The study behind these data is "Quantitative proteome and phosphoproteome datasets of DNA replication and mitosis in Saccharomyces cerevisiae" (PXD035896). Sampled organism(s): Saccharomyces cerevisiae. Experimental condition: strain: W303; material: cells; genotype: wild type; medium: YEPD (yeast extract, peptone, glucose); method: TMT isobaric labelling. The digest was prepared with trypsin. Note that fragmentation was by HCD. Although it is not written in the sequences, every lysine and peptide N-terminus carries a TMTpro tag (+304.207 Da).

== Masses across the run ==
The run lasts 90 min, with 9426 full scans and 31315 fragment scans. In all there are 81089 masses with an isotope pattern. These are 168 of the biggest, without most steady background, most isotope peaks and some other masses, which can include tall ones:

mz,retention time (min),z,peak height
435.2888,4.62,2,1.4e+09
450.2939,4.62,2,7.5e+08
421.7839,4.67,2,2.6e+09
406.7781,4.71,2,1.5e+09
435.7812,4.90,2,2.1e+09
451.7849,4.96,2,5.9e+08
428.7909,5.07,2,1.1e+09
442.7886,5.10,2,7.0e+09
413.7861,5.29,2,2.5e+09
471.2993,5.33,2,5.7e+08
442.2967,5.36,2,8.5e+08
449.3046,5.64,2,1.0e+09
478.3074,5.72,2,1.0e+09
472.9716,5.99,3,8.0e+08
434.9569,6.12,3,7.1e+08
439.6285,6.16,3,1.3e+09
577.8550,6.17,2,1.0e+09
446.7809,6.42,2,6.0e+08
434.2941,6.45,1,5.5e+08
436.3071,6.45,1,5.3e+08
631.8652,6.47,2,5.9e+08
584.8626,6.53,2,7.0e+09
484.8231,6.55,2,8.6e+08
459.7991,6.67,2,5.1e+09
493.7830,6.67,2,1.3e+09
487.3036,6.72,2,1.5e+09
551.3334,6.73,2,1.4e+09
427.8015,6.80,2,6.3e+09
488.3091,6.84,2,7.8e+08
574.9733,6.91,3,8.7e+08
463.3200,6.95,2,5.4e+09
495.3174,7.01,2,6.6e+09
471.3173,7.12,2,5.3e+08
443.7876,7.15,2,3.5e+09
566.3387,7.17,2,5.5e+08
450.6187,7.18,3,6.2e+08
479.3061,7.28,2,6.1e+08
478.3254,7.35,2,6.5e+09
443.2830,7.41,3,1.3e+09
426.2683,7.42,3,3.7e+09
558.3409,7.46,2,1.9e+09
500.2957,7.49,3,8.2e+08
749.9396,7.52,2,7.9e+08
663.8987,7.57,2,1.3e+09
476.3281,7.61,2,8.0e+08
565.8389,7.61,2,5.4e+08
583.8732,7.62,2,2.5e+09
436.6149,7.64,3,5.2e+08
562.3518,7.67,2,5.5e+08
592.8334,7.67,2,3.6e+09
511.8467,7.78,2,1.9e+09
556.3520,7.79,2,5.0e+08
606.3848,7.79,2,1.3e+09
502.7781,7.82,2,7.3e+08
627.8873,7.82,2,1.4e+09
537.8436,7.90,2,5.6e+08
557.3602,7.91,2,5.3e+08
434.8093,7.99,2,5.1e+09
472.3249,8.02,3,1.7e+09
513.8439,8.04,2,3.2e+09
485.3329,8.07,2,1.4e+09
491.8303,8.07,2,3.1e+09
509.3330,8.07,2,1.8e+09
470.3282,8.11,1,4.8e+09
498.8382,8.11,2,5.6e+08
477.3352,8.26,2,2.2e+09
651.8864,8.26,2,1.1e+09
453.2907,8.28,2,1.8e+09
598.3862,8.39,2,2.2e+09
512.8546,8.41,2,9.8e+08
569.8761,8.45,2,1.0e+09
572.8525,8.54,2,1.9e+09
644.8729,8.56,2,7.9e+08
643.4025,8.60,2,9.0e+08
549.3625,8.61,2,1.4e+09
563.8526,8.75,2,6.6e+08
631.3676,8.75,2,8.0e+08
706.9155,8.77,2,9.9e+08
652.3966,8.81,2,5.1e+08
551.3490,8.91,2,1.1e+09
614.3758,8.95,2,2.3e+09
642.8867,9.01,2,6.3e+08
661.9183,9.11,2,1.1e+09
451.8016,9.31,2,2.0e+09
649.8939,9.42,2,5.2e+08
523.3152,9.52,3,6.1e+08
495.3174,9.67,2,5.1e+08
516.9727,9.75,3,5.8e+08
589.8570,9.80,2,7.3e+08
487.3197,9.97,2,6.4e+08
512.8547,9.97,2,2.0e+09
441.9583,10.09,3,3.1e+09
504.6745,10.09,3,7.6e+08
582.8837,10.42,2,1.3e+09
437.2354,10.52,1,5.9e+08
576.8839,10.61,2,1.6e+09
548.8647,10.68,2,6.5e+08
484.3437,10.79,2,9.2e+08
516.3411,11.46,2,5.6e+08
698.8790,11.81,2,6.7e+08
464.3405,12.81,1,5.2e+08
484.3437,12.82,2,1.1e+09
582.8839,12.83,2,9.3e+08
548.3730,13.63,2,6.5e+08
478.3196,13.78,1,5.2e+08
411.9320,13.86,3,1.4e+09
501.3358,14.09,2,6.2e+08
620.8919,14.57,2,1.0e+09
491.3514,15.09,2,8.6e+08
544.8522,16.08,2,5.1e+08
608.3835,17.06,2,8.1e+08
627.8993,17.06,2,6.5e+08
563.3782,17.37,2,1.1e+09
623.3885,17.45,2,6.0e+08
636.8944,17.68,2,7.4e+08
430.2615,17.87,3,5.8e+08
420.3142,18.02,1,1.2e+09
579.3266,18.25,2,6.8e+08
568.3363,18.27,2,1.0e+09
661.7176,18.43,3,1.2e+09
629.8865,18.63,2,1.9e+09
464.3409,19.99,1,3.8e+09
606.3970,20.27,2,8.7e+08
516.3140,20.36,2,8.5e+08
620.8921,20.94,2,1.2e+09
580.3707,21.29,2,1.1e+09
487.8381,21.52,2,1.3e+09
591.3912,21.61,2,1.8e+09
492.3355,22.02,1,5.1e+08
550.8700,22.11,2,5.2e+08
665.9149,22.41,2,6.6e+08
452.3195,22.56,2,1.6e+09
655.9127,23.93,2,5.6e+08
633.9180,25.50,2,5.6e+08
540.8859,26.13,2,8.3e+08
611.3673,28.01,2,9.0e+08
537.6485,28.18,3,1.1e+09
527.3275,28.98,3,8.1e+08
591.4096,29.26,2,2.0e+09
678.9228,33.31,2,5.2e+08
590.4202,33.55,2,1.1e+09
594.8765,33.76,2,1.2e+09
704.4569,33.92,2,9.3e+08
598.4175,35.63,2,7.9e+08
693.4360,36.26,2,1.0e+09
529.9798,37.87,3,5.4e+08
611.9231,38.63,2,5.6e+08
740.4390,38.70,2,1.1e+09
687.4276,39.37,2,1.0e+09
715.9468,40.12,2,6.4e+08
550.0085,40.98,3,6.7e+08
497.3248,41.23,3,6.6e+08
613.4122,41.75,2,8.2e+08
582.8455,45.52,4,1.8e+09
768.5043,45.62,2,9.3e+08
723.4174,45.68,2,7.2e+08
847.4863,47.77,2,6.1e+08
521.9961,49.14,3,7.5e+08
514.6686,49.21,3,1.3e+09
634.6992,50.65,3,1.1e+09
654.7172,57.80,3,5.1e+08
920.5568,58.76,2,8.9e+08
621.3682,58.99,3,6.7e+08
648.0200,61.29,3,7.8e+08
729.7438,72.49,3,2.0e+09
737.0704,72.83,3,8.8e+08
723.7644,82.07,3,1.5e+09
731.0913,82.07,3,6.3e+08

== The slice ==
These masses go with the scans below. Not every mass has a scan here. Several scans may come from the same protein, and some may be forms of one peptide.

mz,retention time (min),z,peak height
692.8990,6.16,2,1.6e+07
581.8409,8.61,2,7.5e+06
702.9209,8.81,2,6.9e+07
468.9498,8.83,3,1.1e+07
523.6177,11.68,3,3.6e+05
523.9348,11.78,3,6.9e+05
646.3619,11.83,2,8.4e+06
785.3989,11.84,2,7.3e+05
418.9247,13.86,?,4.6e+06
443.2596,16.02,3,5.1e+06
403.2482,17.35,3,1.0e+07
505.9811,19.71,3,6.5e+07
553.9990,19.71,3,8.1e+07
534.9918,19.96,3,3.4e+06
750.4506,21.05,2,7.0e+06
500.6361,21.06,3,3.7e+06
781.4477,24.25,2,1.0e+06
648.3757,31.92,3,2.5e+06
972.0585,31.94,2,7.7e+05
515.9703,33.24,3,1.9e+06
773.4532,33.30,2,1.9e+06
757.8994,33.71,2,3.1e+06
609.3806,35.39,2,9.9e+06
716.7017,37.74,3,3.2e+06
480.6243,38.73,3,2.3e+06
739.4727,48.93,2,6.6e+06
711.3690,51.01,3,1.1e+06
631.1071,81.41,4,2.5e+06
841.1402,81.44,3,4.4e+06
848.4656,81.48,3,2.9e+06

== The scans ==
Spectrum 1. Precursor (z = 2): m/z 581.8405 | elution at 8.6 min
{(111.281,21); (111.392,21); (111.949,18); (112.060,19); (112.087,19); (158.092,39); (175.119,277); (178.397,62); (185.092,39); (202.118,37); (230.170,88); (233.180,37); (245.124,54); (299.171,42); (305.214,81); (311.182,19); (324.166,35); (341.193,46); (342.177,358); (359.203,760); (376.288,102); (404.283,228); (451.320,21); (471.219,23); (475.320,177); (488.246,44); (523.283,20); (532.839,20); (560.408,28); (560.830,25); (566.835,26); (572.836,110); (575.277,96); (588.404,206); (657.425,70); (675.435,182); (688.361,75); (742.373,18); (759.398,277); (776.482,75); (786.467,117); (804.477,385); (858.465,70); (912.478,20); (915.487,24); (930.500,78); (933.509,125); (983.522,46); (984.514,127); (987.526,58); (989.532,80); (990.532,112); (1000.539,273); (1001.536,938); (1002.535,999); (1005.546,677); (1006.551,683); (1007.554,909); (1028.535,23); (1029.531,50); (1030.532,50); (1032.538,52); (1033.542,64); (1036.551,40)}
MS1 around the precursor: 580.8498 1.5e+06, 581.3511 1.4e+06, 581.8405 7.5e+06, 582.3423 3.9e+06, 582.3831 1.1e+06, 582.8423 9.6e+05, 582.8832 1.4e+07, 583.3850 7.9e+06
Peak identities:
175.119  y1 +R
359.203  y3 +PS
488.246  y4 +E
575.277  y5 +S
688.361  y6 +I
759.398  y7 +A
404.283  b1 +V
475.320  b2 +A
588.404  b3 +I
675.435  b4 +S
804.477  b5 +E
158.092  y1-NH3
245.124  y2-NH3
341.193  y3-H2O
342.177  y3-NH3
471.219  y4-NH3
742.373  y7-NH3
657.425  b4-H2O
786.467  b5-H2O
376.288  a1
560.408  a3
776.482  a5
572.836  precursor-H2O²⁺
112.087  Imm-R-NH3
305.214  tag ion
Peptide matches:
1. VAISEPSR: firm, 99%
Source protein: Ribosome maturation protein SDO1 (SDO1, Q07953)

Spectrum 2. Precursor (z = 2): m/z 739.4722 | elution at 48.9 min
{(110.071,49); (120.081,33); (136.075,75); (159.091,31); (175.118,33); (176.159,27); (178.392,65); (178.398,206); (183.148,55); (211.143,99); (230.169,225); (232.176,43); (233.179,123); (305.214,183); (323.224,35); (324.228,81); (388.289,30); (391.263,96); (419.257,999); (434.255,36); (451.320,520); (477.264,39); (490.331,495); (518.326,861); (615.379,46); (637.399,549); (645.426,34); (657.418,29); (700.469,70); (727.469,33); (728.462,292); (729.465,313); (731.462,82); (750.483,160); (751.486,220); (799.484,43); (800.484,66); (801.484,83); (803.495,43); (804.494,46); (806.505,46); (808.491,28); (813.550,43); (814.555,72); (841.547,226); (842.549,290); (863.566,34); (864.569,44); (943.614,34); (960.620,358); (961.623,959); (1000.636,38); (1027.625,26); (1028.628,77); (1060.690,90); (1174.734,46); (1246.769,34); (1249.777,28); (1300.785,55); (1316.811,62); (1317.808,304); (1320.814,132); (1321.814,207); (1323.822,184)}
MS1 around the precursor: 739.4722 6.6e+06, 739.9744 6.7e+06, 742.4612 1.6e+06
Peak identities:
451.320  y1 +K
637.399  y2 +W
750.483  y3 +I
863.566  y4 +L
960.620  y5 +P
419.257  b1 +N
518.326  b2 +V
615.379  b3 +P
728.462  b4 +L
841.547  b5 +I
1027.625  b6 +W
391.263  a1
490.331  a2
700.469  a4
813.550  a5
183.148  internal PL-CO
211.143  internal PL
324.228  internal PLI
159.091  Imm-W
305.214  tag ion
Peptide matches:
1. NVPLIWK: firm, 99%
Source protein: Uncharacterized membrane protein YML131W (YML131W, Q03102)

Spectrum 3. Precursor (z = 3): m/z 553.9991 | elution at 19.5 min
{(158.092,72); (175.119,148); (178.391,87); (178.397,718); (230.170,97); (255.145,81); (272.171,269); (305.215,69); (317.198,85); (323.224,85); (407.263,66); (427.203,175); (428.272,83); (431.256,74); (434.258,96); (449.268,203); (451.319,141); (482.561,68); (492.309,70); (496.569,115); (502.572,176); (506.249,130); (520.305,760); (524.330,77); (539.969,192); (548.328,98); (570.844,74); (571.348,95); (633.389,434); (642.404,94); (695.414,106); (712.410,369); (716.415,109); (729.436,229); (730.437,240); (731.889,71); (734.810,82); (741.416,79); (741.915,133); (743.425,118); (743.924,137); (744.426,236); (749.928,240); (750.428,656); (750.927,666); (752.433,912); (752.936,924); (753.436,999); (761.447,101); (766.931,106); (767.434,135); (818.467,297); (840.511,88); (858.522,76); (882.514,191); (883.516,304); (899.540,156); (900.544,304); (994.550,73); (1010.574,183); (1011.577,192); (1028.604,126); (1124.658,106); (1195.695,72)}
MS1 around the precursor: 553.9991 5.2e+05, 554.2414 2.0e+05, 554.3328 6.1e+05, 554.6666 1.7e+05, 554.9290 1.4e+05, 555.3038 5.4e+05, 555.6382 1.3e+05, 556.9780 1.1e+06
Peak identities:
175.119  y1 +R
272.171  y2 +P
428.272  y3 +R
642.404  y5 +TL
729.436  y6 +S
899.540  y8 +GI
570.844  y10²⁺ +LQ
449.268  b2 +GS
520.305  b3 +A
633.389  b4 +L
761.447  b5 +Q
818.467  b6 +G
158.092  y1-NH3
255.145  y2-NH3
524.330  y4-NH3
712.410  y6-NH3
882.514  y8-NH3
1010.574  y9-NH3
431.256  b2-H2O
744.426  b5-NH3
492.309  a3
548.328  precursor-NH3³⁺
305.215  tag ion
571.348  y10²⁺ isotope
1011.577  y9-NH3 isotope
Peptide matches:
1. GSALQGISTLRPR: firm, 99%
Source protein: Large ribosomal subunit protein eL34A (RPL34A, P87262) (or a close relative)

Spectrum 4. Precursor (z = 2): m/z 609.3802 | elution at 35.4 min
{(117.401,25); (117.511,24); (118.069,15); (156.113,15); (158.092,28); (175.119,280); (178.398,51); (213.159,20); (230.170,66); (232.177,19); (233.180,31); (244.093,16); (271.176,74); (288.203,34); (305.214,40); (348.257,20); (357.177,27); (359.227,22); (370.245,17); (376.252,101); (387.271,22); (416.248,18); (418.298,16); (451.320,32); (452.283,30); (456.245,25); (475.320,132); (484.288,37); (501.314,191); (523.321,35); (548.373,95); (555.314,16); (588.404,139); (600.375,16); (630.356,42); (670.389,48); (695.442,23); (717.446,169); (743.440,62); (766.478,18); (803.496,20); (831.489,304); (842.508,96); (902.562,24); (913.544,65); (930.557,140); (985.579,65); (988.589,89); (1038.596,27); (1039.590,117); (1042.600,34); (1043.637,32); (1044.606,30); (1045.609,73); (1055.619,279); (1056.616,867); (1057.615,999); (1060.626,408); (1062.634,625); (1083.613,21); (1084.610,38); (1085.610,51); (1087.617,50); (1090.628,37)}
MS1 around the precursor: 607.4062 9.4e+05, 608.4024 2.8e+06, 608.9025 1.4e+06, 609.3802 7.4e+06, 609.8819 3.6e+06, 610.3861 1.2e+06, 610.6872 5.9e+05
Peak identities:
175.119  y1 +R
288.203  y2 +L
387.271  y3 +V
501.314  y4 +N
630.356  y5 +E
743.440  y6 +L
842.508  y7 +V
376.252  b1 +A
475.320  b2 +V
588.404  b3 +L
717.446  b4 +E
831.489  b5 +N
930.557  b6 +V
1043.637  b7 +L
158.092  y1-NH3
271.176  y2-NH3
370.245  y3-NH3
484.288  y4-NH3
348.257  a1
803.496  a5
902.562  a6
600.375  precursor-H2O²⁺
357.177  internal LEN
456.245  internal VLEN
305.214  tag ion
Peptide matches:
1. AVLENVLR: firm, 99%
Source protein: Ubiquitin fusion degradation protein 1 (UFD1, P53044)

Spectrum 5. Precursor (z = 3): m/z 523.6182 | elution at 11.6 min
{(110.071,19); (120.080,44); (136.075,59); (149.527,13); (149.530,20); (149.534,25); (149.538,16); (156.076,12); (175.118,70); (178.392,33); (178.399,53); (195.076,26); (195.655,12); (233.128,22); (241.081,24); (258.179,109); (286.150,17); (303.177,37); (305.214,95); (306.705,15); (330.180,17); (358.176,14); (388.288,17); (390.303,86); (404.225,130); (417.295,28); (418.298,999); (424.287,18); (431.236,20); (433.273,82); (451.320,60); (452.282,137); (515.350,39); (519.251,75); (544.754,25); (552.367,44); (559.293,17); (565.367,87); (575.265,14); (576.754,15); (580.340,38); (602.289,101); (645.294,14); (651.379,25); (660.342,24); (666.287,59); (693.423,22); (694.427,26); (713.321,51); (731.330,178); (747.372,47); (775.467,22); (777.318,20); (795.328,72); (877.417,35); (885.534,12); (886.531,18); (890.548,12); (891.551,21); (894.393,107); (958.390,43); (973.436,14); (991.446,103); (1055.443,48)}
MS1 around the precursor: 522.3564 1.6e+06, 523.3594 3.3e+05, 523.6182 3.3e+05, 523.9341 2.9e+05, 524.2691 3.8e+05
Peak identities:
175.118  y1 +R
303.177  y2 +Q
431.236  y3 +Q
559.293  y4 +Q
660.342  y5 +T
747.372  y6 +S
452.282  b1 +F
565.367  b2 +L
693.423  b3 +Q
286.150  y2-NH3
424.287  a1
120.080  Imm-F
305.214  tag ion
Peptide matches:
1. FLQESTQQQR: good, 90%
Source protein: SAGA complex/transcription factor TFIID complex subunit TAF12 (TAF12, Q03761)
Looks chimeric with: LPPYEM[Oxidation]DTQR/3 at m/z 523.93, with y3 404.225, b2 515.350, y4 519.251, y5 666.287, b4 775.467, y6 795.328, y7 958.390, y8 1055.443

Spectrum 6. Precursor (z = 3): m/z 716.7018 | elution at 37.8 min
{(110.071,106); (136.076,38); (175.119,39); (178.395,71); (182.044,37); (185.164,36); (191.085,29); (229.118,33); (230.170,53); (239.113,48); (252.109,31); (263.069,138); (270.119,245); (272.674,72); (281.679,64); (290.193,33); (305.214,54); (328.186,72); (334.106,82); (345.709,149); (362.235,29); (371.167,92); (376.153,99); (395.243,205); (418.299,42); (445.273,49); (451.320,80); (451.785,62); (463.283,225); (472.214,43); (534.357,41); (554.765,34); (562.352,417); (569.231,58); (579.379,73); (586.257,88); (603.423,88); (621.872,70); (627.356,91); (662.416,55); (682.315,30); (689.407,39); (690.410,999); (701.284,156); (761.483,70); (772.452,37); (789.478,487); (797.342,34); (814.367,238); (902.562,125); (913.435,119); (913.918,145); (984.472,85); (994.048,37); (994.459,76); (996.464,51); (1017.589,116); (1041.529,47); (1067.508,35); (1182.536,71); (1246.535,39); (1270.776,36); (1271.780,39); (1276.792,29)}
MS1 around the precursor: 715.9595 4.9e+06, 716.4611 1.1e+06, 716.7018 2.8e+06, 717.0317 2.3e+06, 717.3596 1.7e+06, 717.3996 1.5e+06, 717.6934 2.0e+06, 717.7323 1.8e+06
Peak identities:
270.119  y2 +HN
371.167  y3 +T
472.214  y4 +T
586.257  y5 +N
701.284  y6 +D
814.367  y7 +I
913.435  y8 +V
984.472  y9 +A
1246.535  y11 +DM[Oxidation]
362.235  b1 +G
463.283  b2 +T
562.352  b3 +V
690.410  b4 +Q
789.478  b5 +V
902.562  b6 +L
1017.589  b7 +D
252.109  y2-H2O
569.231  y5-NH3
797.342  y7-NH3
1067.508  y10-CH4SO
1182.536  y11-CH4SO
445.273  b2-H2O
772.452  b5-NH3
534.357  a3
662.416  a4
761.483  a5
229.118  internal LD
239.113  internal TH
263.069  internal DM[Oxidation]
328.186  internal VLD
334.106  internal DM[Oxidation]A
376.153  internal LDM[Oxidation]
110.071  Imm-H
305.214  tag ion
Peptide matches:
1. GTVQVLDM[Oxidation]AVIDNTTHN: firm, 99%
Source protein: Ribosome maturation protein SDO1 (SDO1, Q07953)

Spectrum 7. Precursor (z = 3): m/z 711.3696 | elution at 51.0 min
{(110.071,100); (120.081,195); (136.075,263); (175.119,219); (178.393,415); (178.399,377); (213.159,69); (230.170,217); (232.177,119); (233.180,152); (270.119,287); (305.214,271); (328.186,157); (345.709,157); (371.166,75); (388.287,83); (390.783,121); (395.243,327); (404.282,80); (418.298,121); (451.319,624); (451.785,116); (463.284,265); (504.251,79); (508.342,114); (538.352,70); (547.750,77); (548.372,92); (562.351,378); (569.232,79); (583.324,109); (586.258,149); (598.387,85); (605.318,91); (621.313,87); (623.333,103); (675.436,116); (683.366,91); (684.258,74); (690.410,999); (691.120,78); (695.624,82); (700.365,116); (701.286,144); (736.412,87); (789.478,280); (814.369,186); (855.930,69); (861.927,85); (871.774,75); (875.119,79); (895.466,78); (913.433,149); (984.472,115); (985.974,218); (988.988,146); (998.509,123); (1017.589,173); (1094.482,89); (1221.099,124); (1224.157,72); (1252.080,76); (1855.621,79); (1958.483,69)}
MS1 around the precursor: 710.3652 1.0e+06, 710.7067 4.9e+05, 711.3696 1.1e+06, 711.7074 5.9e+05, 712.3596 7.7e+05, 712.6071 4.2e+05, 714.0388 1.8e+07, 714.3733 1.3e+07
Against scan 6, the neutral mass is about 16.00 Da lighter. Recurring here: that scan's b7, y2, y3, y5, y6, y7, y8 and y9.
Peak identities:
270.119  y2 +HN
371.166  y3 +T
586.258  y5 +NT
701.286  y6 +D
814.369  y7 +I
913.433  y8 +V
984.472  y9 +A
463.284  b2 +GT
562.351  b3 +V
690.410  b4 +Q
789.478  b5 +V
1017.589  b7 +LD
569.232  y5-NH3
684.258  y6-NH3
328.186  internal VLD
110.071  Imm-H
305.214  tag ion
Peptide matches:
1. GTVQVLDMAVIDNTTHN: firm, 99%
Source protein: Ribosome maturation protein SDO1 (SDO1, Q07953)

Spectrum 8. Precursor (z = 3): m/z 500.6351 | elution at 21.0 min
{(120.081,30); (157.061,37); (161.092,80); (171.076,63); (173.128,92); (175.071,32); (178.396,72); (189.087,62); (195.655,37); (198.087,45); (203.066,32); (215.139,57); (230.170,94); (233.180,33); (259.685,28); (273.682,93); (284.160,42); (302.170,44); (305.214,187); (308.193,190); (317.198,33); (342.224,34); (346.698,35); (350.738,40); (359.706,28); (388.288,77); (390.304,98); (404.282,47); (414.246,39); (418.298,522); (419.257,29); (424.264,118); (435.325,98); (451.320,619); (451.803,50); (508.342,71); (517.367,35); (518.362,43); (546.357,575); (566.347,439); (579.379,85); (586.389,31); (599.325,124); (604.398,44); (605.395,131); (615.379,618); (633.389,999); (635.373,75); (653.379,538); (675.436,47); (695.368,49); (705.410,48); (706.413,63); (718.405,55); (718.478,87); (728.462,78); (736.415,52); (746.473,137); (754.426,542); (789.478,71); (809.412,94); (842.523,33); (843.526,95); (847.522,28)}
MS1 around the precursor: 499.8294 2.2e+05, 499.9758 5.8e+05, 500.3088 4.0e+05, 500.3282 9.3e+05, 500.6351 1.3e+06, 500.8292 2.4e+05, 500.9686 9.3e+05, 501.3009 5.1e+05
Peak identities:
451.320  y1 +K
566.347  y2 +D
653.379  y3 +S
754.426  y4 +T
418.298  b1 +L
546.357  b2 +Q
633.389  b3 +S
746.473  b4 +I
847.522  b5 +T
635.373  y3-H2O
736.415  y4-H2O
615.379  b3-H2O
728.462  b4-H2O
390.304  a1
518.362  a2
605.395  a3
718.478  a4
161.092  internal TS-CO
171.076  internal TS-H2O
175.071  internal SD-CO
189.087  internal TS
203.066  internal SD
215.139  internal IT
284.160  internal SIT-H2O
302.170  internal SIT
305.214  tag ion
Peptide matches:
1. LQSITSDK: firm, 99%
Source protein: SAGA complex/transcription factor TFIID complex subunit TAF12 (TAF12, Q03761)

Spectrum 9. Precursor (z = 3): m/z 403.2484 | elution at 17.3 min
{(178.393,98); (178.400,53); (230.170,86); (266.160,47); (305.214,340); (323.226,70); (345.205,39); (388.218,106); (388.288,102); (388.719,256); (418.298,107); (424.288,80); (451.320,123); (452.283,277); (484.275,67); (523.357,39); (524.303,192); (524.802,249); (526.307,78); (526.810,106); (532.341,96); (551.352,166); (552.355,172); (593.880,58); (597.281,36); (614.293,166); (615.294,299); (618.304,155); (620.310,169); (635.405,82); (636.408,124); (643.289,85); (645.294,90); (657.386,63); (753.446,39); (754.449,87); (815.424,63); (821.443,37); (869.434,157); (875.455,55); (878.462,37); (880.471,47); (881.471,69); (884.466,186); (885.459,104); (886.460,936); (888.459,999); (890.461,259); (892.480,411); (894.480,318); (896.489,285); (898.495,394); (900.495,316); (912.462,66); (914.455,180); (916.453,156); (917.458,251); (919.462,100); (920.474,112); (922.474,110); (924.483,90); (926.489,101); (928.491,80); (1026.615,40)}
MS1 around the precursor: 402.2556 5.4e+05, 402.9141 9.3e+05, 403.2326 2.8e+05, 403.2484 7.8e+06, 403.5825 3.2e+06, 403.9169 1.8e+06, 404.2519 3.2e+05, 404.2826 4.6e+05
Peak identities: no ion series assigned
Peptide matches: none found

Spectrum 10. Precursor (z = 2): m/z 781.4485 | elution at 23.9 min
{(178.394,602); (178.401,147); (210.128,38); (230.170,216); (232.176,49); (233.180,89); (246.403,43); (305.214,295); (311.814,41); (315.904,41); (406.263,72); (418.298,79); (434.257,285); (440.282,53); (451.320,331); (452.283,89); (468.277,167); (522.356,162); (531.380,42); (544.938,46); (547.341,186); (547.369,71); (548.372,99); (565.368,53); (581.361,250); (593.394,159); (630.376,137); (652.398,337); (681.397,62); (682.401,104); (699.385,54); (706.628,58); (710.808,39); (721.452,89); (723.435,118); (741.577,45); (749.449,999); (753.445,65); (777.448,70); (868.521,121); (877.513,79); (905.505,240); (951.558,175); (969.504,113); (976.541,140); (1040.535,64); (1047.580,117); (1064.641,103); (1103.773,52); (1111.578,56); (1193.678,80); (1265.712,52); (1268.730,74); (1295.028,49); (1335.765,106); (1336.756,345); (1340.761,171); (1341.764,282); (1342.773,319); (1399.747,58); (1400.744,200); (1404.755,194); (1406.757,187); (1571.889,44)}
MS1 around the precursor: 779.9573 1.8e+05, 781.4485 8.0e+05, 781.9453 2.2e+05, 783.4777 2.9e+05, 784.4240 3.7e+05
Peak identities:
451.320  y1 +K
522.356  y2 +A
593.394  y3 +A
721.452  y4 +Q
868.521  y5 +F
434.257  b1 +E
547.341  b2 +L
969.504  b5 +M[Oxidation]FQ
1040.535  b6 +A
1111.578  b7 +A
951.558  y6-CH4SO
1064.641  y7-CH4SO
630.376  b3-CH4SO
777.448  b4-CH4SO
905.505  b5-CH4SO
976.541  b6-CH4SO
1047.580  b7-CH4SO
406.263  a1
749.449  precursor-CH4SO²⁺
305.214  tag ion
Peptide matches:
1. ELM[Oxidation]FQAAK: firm, 99%
Source protein: SAGA complex/transcription factor TFIID complex subunit TAF12 (TAF12, Q03761)

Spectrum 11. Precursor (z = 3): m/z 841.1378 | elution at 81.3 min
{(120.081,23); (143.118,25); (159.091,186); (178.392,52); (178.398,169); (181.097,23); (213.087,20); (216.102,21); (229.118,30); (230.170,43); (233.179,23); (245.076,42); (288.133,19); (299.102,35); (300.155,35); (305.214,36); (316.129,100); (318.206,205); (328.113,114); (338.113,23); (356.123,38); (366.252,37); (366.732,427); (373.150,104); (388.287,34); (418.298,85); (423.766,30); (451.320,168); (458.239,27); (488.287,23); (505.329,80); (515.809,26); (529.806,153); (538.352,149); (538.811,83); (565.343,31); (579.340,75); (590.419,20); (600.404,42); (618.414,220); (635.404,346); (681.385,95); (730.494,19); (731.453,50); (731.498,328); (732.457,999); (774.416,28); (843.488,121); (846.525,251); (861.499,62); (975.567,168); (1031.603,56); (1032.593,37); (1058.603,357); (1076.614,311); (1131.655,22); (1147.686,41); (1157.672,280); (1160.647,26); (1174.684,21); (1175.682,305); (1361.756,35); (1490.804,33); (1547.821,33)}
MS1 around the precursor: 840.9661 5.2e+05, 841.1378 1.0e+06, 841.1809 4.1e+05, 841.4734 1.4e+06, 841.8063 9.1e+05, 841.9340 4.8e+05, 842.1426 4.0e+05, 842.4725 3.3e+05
Peak identities:
451.320  y1 +K
538.352  y2 +S
635.404  y3 +P
318.206  y3²⁺
732.457  y4 +P
366.732  y4²⁺
861.499  y5 +E
1031.603  y7 +GI
1160.647  y8 +E
418.298  b1 +L
505.329  b2 +S
618.414  b3 +I
731.498  b4 +I
846.525  b5 +D
975.567  b6 +E
1076.614  b7 +T
1175.682  b8 +V
1361.756  b9 +W
1490.804  b10 +E
1547.821  b11 +G
843.488  y5-H2O
600.404  b3-H2O
1058.603  b7-H2O
1157.672  b8-H2O
590.419  a3
1147.686  a8
229.118  internal ID
245.076  internal DE
288.133  internal WE-CO
300.155  internal EGI
316.129  internal WE
373.150  internal WEG
159.091  Imm-W
305.214  tag ion
Peptide matches:
1. LSIIDETVWEGIEPPSK: firm, 99%
Source protein: Eukaryotic translation initiation factor 2 subunit alpha (SUI2, P20459)

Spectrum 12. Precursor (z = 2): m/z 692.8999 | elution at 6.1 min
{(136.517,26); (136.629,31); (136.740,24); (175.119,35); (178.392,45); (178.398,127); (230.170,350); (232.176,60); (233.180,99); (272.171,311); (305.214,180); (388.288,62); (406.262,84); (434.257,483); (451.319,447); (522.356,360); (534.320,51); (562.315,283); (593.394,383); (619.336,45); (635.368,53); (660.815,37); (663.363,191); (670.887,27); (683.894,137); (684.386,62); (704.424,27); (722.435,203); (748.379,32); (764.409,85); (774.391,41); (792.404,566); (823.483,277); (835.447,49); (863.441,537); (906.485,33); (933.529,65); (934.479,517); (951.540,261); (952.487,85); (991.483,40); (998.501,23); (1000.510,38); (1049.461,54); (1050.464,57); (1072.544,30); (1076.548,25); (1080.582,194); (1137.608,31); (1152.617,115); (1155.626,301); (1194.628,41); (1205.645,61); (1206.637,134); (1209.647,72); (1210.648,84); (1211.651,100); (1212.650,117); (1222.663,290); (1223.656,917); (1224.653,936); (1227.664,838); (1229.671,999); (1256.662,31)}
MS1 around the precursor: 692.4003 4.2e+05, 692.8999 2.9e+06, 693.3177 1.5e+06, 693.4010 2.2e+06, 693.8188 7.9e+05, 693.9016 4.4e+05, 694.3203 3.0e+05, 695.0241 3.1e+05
Peak identities:
451.319  y1 +K
522.356  y2 +A
593.394  y3 +A
722.435  y4 +E
823.483  y5 +T
951.540  y6 +Q
434.257  b1 +E
562.315  b2 +Q
663.363  b3 +T
792.404  b4 +E
863.441  b5 +A
934.479  b6 +A
704.424  y4-H2O
933.529  y6-H2O
774.391  b4-H2O
406.262  a1
534.320  a2
635.368  a3
764.409  a4
835.447  a5
906.485  a6
683.894  precursor-H2O²⁺
684.386  precursor-NH3²⁺
305.214  tag ion
Peptide matches:
1. EQTEAAK: firm, 99%
Source protein: Large ribosomal subunit protein eL34A (RPL34A, P87262) (or a close relative)

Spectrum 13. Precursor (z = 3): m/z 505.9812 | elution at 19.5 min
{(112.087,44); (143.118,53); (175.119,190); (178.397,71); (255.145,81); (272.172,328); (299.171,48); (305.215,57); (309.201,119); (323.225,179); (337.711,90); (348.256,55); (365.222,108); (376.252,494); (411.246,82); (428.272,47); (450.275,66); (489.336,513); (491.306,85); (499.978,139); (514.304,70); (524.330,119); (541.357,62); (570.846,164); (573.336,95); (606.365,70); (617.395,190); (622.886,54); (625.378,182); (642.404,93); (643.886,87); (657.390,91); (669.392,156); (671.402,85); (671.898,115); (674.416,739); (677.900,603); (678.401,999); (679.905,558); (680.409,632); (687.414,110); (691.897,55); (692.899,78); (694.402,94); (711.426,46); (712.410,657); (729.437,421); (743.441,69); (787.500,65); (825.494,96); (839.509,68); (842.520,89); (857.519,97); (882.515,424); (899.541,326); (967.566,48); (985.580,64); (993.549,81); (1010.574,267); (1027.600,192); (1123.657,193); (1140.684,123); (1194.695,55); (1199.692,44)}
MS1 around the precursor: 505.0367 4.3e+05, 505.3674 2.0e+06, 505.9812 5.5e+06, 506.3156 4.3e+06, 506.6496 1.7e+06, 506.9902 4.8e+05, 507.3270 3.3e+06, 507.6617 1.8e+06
Compared with scan 3, the neutral mass is about 144.05 Da lighter. The two peak together, so the shorter may have broken off the longer in the ion source. Recurring here: scan 3's y1, y2, y3, y5, y6, y8 and y10²⁺. Moved by the same mass: scan 3's b3 to 376.252 (b1 here), b4 to 489.336 (b2 here), b5 to 617.395 (b3 here), b6 to 674.416 (b4 here).
Peak identities:
175.119  y1 +R
272.172  y2 +P
428.272  y3 +R
541.357  y4 +L
642.404  y5 +T
729.437  y6 +S
365.222  y6²⁺
842.520  y7 +I
899.541  y8 +G
450.275  y8²⁺
1027.600  y9 +Q
514.304  y9²⁺
1140.684  y10 +L
570.846  y10²⁺
376.252  b1 +A
489.336  b2 +L
617.395  b3 +Q
674.416  b4 +G
787.500  b5 +I
622.886  b9²⁺
255.145  y2-NH3
411.246  y3-NH3
524.330  y4-NH3
625.378  y5-NH3
711.426  y6-H2O
712.410  y6-NH3
825.494  y7-NH3
882.515  y8-NH3
1010.574  y9-NH3
1123.657  y10-NH3
657.390  b4-NH3
348.256  a1
499.978  precursor-H2O³⁺
299.171  internal LQG
112.087  Imm-R-NH3
305.215  tag ion
Peptide matches:
1. ALQGISTLRPR: firm, 99%
Source protein: Large ribosomal subunit protein eL34A (RPL34A, P87262) (or a close relative)

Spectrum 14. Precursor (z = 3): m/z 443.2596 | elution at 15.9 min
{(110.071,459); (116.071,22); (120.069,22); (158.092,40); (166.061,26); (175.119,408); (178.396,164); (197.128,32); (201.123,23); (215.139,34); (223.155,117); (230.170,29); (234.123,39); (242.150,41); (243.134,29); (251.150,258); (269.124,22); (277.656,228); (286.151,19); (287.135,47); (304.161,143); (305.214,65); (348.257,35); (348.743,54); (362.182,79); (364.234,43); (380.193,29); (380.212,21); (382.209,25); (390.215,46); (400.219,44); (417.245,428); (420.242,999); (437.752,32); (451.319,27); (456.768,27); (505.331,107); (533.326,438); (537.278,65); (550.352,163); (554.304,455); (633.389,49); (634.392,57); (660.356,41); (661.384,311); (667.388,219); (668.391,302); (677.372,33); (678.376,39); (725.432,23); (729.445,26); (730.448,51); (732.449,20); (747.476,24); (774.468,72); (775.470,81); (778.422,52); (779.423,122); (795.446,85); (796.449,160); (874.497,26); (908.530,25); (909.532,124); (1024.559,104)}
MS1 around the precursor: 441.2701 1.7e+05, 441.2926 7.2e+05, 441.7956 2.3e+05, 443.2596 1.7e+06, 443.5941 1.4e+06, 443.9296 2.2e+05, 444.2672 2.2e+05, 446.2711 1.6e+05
Peak identities:
175.119  y1 +R
304.161  y2 +E
417.245  y3 +L
554.304  y4 +H
277.656  y4²⁺
667.388  y5 +L
795.446  y6 +Q
908.530  y7 +I
420.242  b1 +D
533.326  b2 +I
661.384  b3 +Q
774.468  b4 +L
158.092  y1-NH3
286.151  y2-H2O
287.135  y2-NH3
400.219  y3-NH3
537.278  y4-NH3
778.422  y6-NH3
505.331  a2
633.389  a3
215.139  internal LE-CO
223.155  internal LH-CO
242.150  internal IQ
243.134  internal LE
251.150  internal LH
362.182  internal HLE-H2O
364.234  internal LHL
380.193  internal HLE
110.071  Imm-H
305.214  tag ion
Peptide matches:
1. DIQLHLER: firm, 99%
Source protein: SAGA complex/transcription factor TFIID complex subunit TAF12 (TAF12, Q03761)

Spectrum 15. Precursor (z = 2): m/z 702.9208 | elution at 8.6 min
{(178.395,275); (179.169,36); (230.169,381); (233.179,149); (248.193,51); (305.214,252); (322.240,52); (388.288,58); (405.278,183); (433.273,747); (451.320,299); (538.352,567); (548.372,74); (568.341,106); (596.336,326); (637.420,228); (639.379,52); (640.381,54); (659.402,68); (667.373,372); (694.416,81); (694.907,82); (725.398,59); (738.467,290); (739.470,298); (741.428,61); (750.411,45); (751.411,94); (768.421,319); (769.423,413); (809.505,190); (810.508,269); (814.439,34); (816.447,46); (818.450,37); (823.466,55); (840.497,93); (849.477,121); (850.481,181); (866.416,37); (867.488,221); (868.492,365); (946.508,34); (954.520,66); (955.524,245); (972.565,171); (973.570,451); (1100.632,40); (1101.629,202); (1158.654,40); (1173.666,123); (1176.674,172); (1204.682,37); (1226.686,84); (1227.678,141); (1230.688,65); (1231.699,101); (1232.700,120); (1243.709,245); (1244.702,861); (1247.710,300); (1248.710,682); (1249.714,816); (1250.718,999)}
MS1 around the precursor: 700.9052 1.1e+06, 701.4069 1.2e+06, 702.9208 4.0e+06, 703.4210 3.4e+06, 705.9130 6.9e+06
Peak identities:
451.320  y1 +K
538.352  y2 +S
637.420  y3 +V
738.467  y4 +T
809.505  y5 +A
972.565  y6 +Y
433.273  b1 +Q
596.336  b2 +Y
667.373  b3 +A
768.421  b4 +T
867.488  b5 +V
954.520  b6 +S
750.411  b4-H2O
849.477  b5-H2O
405.278  a1
568.341  a2
639.379  a3
305.214  tag ion
Peptide matches:
1. QYATVSK: firm, 99%
Source protein: Large ribosomal subunit protein eL34A (RPL34A, P87262) (or a close relative)

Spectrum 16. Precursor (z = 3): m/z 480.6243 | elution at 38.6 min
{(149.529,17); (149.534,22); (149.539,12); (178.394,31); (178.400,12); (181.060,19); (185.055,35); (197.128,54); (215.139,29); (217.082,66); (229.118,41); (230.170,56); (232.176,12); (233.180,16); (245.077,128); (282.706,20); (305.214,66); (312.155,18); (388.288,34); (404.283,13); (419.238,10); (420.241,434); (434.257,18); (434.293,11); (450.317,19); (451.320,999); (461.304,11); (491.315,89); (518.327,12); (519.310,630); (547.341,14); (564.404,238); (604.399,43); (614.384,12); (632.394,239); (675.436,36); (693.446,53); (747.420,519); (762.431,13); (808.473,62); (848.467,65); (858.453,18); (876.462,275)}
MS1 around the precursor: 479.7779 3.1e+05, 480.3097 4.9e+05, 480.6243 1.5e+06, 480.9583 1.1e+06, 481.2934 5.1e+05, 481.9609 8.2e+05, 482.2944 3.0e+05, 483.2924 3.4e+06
Peak identities:
451.320  y1 +K
564.404  y2 +L
282.706  y2²⁺
693.446  y3 +E
808.473  y4 +D
420.241  b1 +D
519.310  b2 +V
632.394  b3 +L
747.420  b4 +D
876.462  b5 +E
434.293  y1-NH3
675.436  y3-H2O
614.384  b3-H2O
858.453  b5-H2O
491.315  a2
604.399  a3
848.467  a5
217.082  internal DE-CO
229.118  internal LD
245.077  internal DE
305.214  tag ion
Peptide matches:
1. DVLDELK: firm, 99%
Source protein: Eukaryotic translation initiation factor 2 subunit alpha (SUI2, P20459)

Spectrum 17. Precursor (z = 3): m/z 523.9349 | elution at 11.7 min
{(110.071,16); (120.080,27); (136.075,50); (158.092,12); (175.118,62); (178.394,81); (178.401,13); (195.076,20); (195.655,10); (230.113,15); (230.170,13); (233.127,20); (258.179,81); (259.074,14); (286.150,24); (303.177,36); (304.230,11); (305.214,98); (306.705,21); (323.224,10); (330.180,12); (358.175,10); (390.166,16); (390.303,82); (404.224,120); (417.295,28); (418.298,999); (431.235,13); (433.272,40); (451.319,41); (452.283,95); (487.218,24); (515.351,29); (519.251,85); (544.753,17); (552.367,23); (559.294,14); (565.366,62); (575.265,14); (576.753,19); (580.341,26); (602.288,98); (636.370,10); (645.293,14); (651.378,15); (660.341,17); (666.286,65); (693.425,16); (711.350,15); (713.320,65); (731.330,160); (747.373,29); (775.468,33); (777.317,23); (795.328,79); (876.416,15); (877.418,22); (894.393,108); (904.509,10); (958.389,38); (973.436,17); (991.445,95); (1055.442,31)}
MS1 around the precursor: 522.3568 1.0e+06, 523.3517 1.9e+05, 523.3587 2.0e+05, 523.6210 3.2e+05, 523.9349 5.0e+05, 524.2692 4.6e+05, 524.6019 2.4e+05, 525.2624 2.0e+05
Peak identities:
175.118  y1 +R
303.177  y2 +Q
404.224  y3 +T
519.251  y4 +D
666.286  y5 +M[Oxidation]
795.328  y6 +E
958.389  y7 +Y
1055.442  y8 +P
576.753  y9²⁺ +P
418.298  b1 +L
515.351  b2 +P
775.468  b4 +PY
904.509  b5 +E
158.092  y1-NH3
286.150  y2-NH3
602.288  y5-CH4SO
731.330  y6-CH4SO
777.317  y6-H2O
894.393  y7-CH4SO
991.445  y8-CH4SO
544.753  y9-CH4SO²⁺
390.303  a1
230.113  internal TQ
358.175  internal PPY
390.166  internal PYE
487.218  internal PPYE
136.075  Imm-Y
305.214  tag ion
Peptide matches:
1. LPPYEM[Oxidation]DTQR: firm, 99%
Source protein: SAGA complex/transcription factor TFIID complex subunit TAF12 (TAF12, Q03761)

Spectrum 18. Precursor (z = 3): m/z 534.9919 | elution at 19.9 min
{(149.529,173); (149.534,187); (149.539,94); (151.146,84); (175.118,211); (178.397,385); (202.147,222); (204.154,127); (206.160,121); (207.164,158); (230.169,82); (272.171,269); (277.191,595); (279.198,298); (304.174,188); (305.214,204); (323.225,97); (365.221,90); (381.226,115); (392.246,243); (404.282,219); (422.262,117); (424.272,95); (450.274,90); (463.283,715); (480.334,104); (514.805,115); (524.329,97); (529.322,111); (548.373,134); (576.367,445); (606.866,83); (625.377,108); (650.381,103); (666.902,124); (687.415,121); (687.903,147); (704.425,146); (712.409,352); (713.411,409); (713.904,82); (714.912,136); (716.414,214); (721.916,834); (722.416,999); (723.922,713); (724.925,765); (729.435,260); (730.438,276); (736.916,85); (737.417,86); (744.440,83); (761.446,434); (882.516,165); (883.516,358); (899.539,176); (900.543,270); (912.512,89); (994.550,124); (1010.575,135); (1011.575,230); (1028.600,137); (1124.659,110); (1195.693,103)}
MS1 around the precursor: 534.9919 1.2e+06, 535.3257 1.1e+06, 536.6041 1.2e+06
Compared with scan 3, the neutral mass is about 57.02 Da lighter. Recurring here: that scan's y1, y2, y6 and y8. Shifted by that mass: scan 3's b2 to 392.246 (b1 here), b3 to 463.283 (b2 here), b4 to 576.367 (b3 here), b5 to 704.425 (b4 here), b6 to 761.446 (b5 here).
Peak identities:
175.118  y1 +R
272.171  y2 +P
729.435  y6
365.221  y6²⁺
899.539  y8 +GI
450.274  y8²⁺
392.246  b1 +S
463.283  b2 +A
576.367  b3 +L
704.425  b4 +Q
761.446  b5 +G
524.329  y4-NH3
625.377  y5-NH3
712.409  y6-NH3
882.516  y8-NH3
1010.575  y9-NH3
548.373  a3
305.214  tag ion
Peptide matches:
1. SALQGISTLRPR: firm, 99%
Source protein: Large ribosomal subunit protein eL34A (RPL34A, P87262) (or a close relative)

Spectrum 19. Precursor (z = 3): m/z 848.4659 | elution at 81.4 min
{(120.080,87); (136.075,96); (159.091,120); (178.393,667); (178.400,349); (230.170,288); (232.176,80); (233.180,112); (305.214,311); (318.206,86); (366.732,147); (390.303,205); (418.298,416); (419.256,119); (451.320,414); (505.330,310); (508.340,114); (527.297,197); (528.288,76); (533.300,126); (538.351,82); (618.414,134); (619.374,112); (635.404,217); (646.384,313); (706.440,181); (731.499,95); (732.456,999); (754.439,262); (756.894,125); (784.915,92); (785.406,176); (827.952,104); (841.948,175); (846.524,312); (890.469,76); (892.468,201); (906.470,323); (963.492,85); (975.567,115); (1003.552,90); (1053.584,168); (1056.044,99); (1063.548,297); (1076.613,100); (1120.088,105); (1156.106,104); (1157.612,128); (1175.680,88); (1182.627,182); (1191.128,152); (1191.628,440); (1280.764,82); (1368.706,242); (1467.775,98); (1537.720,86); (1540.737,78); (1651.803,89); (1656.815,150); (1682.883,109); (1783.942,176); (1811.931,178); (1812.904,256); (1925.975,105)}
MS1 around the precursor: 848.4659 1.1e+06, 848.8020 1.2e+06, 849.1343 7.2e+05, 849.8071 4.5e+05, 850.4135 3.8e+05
Peak identities: no ion series assigned
Peptide matches: no peptide assigned

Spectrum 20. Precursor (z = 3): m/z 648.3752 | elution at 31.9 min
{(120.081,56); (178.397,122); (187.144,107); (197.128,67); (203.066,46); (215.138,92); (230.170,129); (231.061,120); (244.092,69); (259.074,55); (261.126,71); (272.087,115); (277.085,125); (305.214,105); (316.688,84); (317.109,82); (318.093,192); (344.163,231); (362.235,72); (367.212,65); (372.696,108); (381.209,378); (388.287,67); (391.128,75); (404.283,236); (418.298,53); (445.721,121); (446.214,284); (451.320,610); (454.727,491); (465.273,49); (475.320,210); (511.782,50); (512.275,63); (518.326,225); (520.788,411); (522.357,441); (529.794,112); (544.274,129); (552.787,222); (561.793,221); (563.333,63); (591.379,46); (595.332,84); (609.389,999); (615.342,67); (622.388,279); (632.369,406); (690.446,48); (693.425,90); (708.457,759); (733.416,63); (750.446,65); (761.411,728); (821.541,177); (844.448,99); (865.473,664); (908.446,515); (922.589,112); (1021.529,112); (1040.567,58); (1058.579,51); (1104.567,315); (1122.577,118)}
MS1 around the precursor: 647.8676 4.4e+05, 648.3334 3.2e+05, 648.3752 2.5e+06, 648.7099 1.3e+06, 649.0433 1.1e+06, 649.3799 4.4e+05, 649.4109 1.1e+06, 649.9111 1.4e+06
Peak identities:
451.320  y1 +K
522.357  y2 +A
609.389  y3 +S
708.457  y4 +V
821.541  y5 +I
922.589  y6 +T
404.283  b1 +V
518.326  b2 +N
632.369  b3 +N
761.411  b4 +E
908.446  b5 +M[Oxidation]
1021.529  b6 +L
1122.577  b7 +T
591.379  y3-H2O
690.446  y4-H2O
615.342  b3-NH3
844.448  b5-CH4SO
1058.579  b7-CH4SO
1104.567  b7-H2O
733.416  a4
187.144  internal LT-CO
197.128  internal LT-H2O
215.138  internal LT
244.092  internal NE
259.074  internal EM[Oxidation]-H2O
261.126  internal M[Oxidation]L
277.085  internal EM[Oxidation]
391.128  internal NEM[Oxidation]
305.214  tag ion
Peptide matches:
1. VNNEM[Oxidation]LTIVSAK: firm, 99%
Source protein: Ribosome maturation protein SDO1 (SDO1, Q07953)

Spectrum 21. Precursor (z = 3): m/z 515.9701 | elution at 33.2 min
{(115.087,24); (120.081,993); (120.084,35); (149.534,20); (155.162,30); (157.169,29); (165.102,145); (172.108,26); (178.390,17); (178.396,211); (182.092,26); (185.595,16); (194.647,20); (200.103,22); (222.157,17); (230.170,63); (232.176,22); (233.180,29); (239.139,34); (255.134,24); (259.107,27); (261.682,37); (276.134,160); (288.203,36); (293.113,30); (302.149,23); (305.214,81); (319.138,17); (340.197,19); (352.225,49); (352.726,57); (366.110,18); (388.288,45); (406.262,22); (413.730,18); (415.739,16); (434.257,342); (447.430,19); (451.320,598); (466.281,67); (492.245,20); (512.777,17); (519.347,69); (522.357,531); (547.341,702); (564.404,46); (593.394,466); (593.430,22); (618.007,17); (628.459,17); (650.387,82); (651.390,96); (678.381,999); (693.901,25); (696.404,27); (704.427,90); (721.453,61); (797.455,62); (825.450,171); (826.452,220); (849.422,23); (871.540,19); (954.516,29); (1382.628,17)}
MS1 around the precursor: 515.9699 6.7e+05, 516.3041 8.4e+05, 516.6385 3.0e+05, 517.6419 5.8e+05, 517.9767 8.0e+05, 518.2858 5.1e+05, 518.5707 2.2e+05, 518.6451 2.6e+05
Against scan 10, the neutral mass is about 15.99 Da lighter. Shared peaks include scan 10's b1, b2, y1, y2, y3 and y4.
Peak identities:
451.320  y1 +K
522.357  y2 +A
261.682  y2²⁺
593.394  y3 +A
721.453  y4 +Q
434.257  b1 +E
547.341  b2 +L
678.381  b3 +M
825.450  b4 +F
704.427  y4-NH3
406.262  a1
519.347  a2
650.387  a3
797.455  a4
172.108  internal QA-CO
200.103  internal QA
276.134  internal FQ
120.081  Imm-F
305.214  tag ion
Peptide matches:
1. ELMFQAAK: firm, 99%
Source protein: SAGA complex/transcription factor TFIID complex subunit TAF12 (TAF12, Q03761)

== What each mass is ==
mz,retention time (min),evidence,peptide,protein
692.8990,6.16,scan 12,EQTEAAK,RPL34A (or a close relative)
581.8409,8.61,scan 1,VAISEPSR,SDO1
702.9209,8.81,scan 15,QYATVSK,RPL34A (or a close relative)
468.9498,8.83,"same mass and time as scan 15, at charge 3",QYATVSK,RPL34A (or a close relative)
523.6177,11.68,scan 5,FLQESTQQQR,TAF12
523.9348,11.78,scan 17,LPPYEM[Oxidation]DTQR,TAF12
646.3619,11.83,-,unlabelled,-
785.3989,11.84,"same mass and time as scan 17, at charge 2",LPPYEM[Oxidation]DTQR,TAF12
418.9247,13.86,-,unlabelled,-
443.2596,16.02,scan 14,DIQLHLER,TAF12
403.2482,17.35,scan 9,unlabelled,-
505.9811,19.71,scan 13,ALQGISTLRPR,RPL34A (or a close relative)
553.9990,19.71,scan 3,GSALQGISTLRPR,RPL34A (or a close relative)
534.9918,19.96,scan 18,SALQGISTLRPR,RPL34A (or a close relative)
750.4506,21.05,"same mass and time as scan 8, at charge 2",LQSITSDK,TAF12
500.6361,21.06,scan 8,LQSITSDK,TAF12
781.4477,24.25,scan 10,ELM[Oxidation]FQAAK,TAF12
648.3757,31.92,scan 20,VNNEM[Oxidation]LTIVSAK,SDO1
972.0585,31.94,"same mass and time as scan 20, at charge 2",VNNEM[Oxidation]LTIVSAK,SDO1
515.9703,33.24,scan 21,ELMFQAAK,TAF12
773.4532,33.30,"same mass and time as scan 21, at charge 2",ELMFQAAK,TAF12
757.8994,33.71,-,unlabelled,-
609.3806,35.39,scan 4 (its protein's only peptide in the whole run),AVLENVLR,UFD1 (rests on one peptide)
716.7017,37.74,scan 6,GTVQVLDM[Oxidation]AVIDNTTHN,SDO1
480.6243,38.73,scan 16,DVLDELK,SUI2
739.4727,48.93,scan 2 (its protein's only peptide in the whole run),NVPLIWK,YML131W (rests on one peptide)
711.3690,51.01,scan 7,GTVQVLDMAVIDNTTHN,SDO1
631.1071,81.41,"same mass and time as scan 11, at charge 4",LSIIDETVWEGIEPPSK,SUI2
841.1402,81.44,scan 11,LSIIDETVWEGIEPPSK,SUI2
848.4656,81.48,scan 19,unlabelled,-

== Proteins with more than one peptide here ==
- Scans 1, 6, 7 and 20: 3 peptides of Ribosome maturation protein SDO1 (SDO1, Q07953). These scans cover residues 107-118, 178-185 and 234-250 of its 250 residues.
- Scans 3, 12, 13, 15 and 18: 5 peptides of Large ribosomal subunit protein eL34A (RPL34A, P87262). These scans cover residues 48-67 and 107-113 of its 121 residues. Each could also come from a close relative.
- Scans 5, 8, 10, 14, 17 and 21: 5 peptides of SAGA complex/transcription factor TFIID complex subunit TAF12 (TAF12, Q03761). These scans cover residues 64-71, 238-247, 404-413, 477-484 and 514-521 of its 539 residues.
- Scans 11 and 16: 2 peptides of Eukaryotic translation initiation factor 2 subunit alpha (SUI2, P20459). These scans cover residues 147-170 of its 304 residues.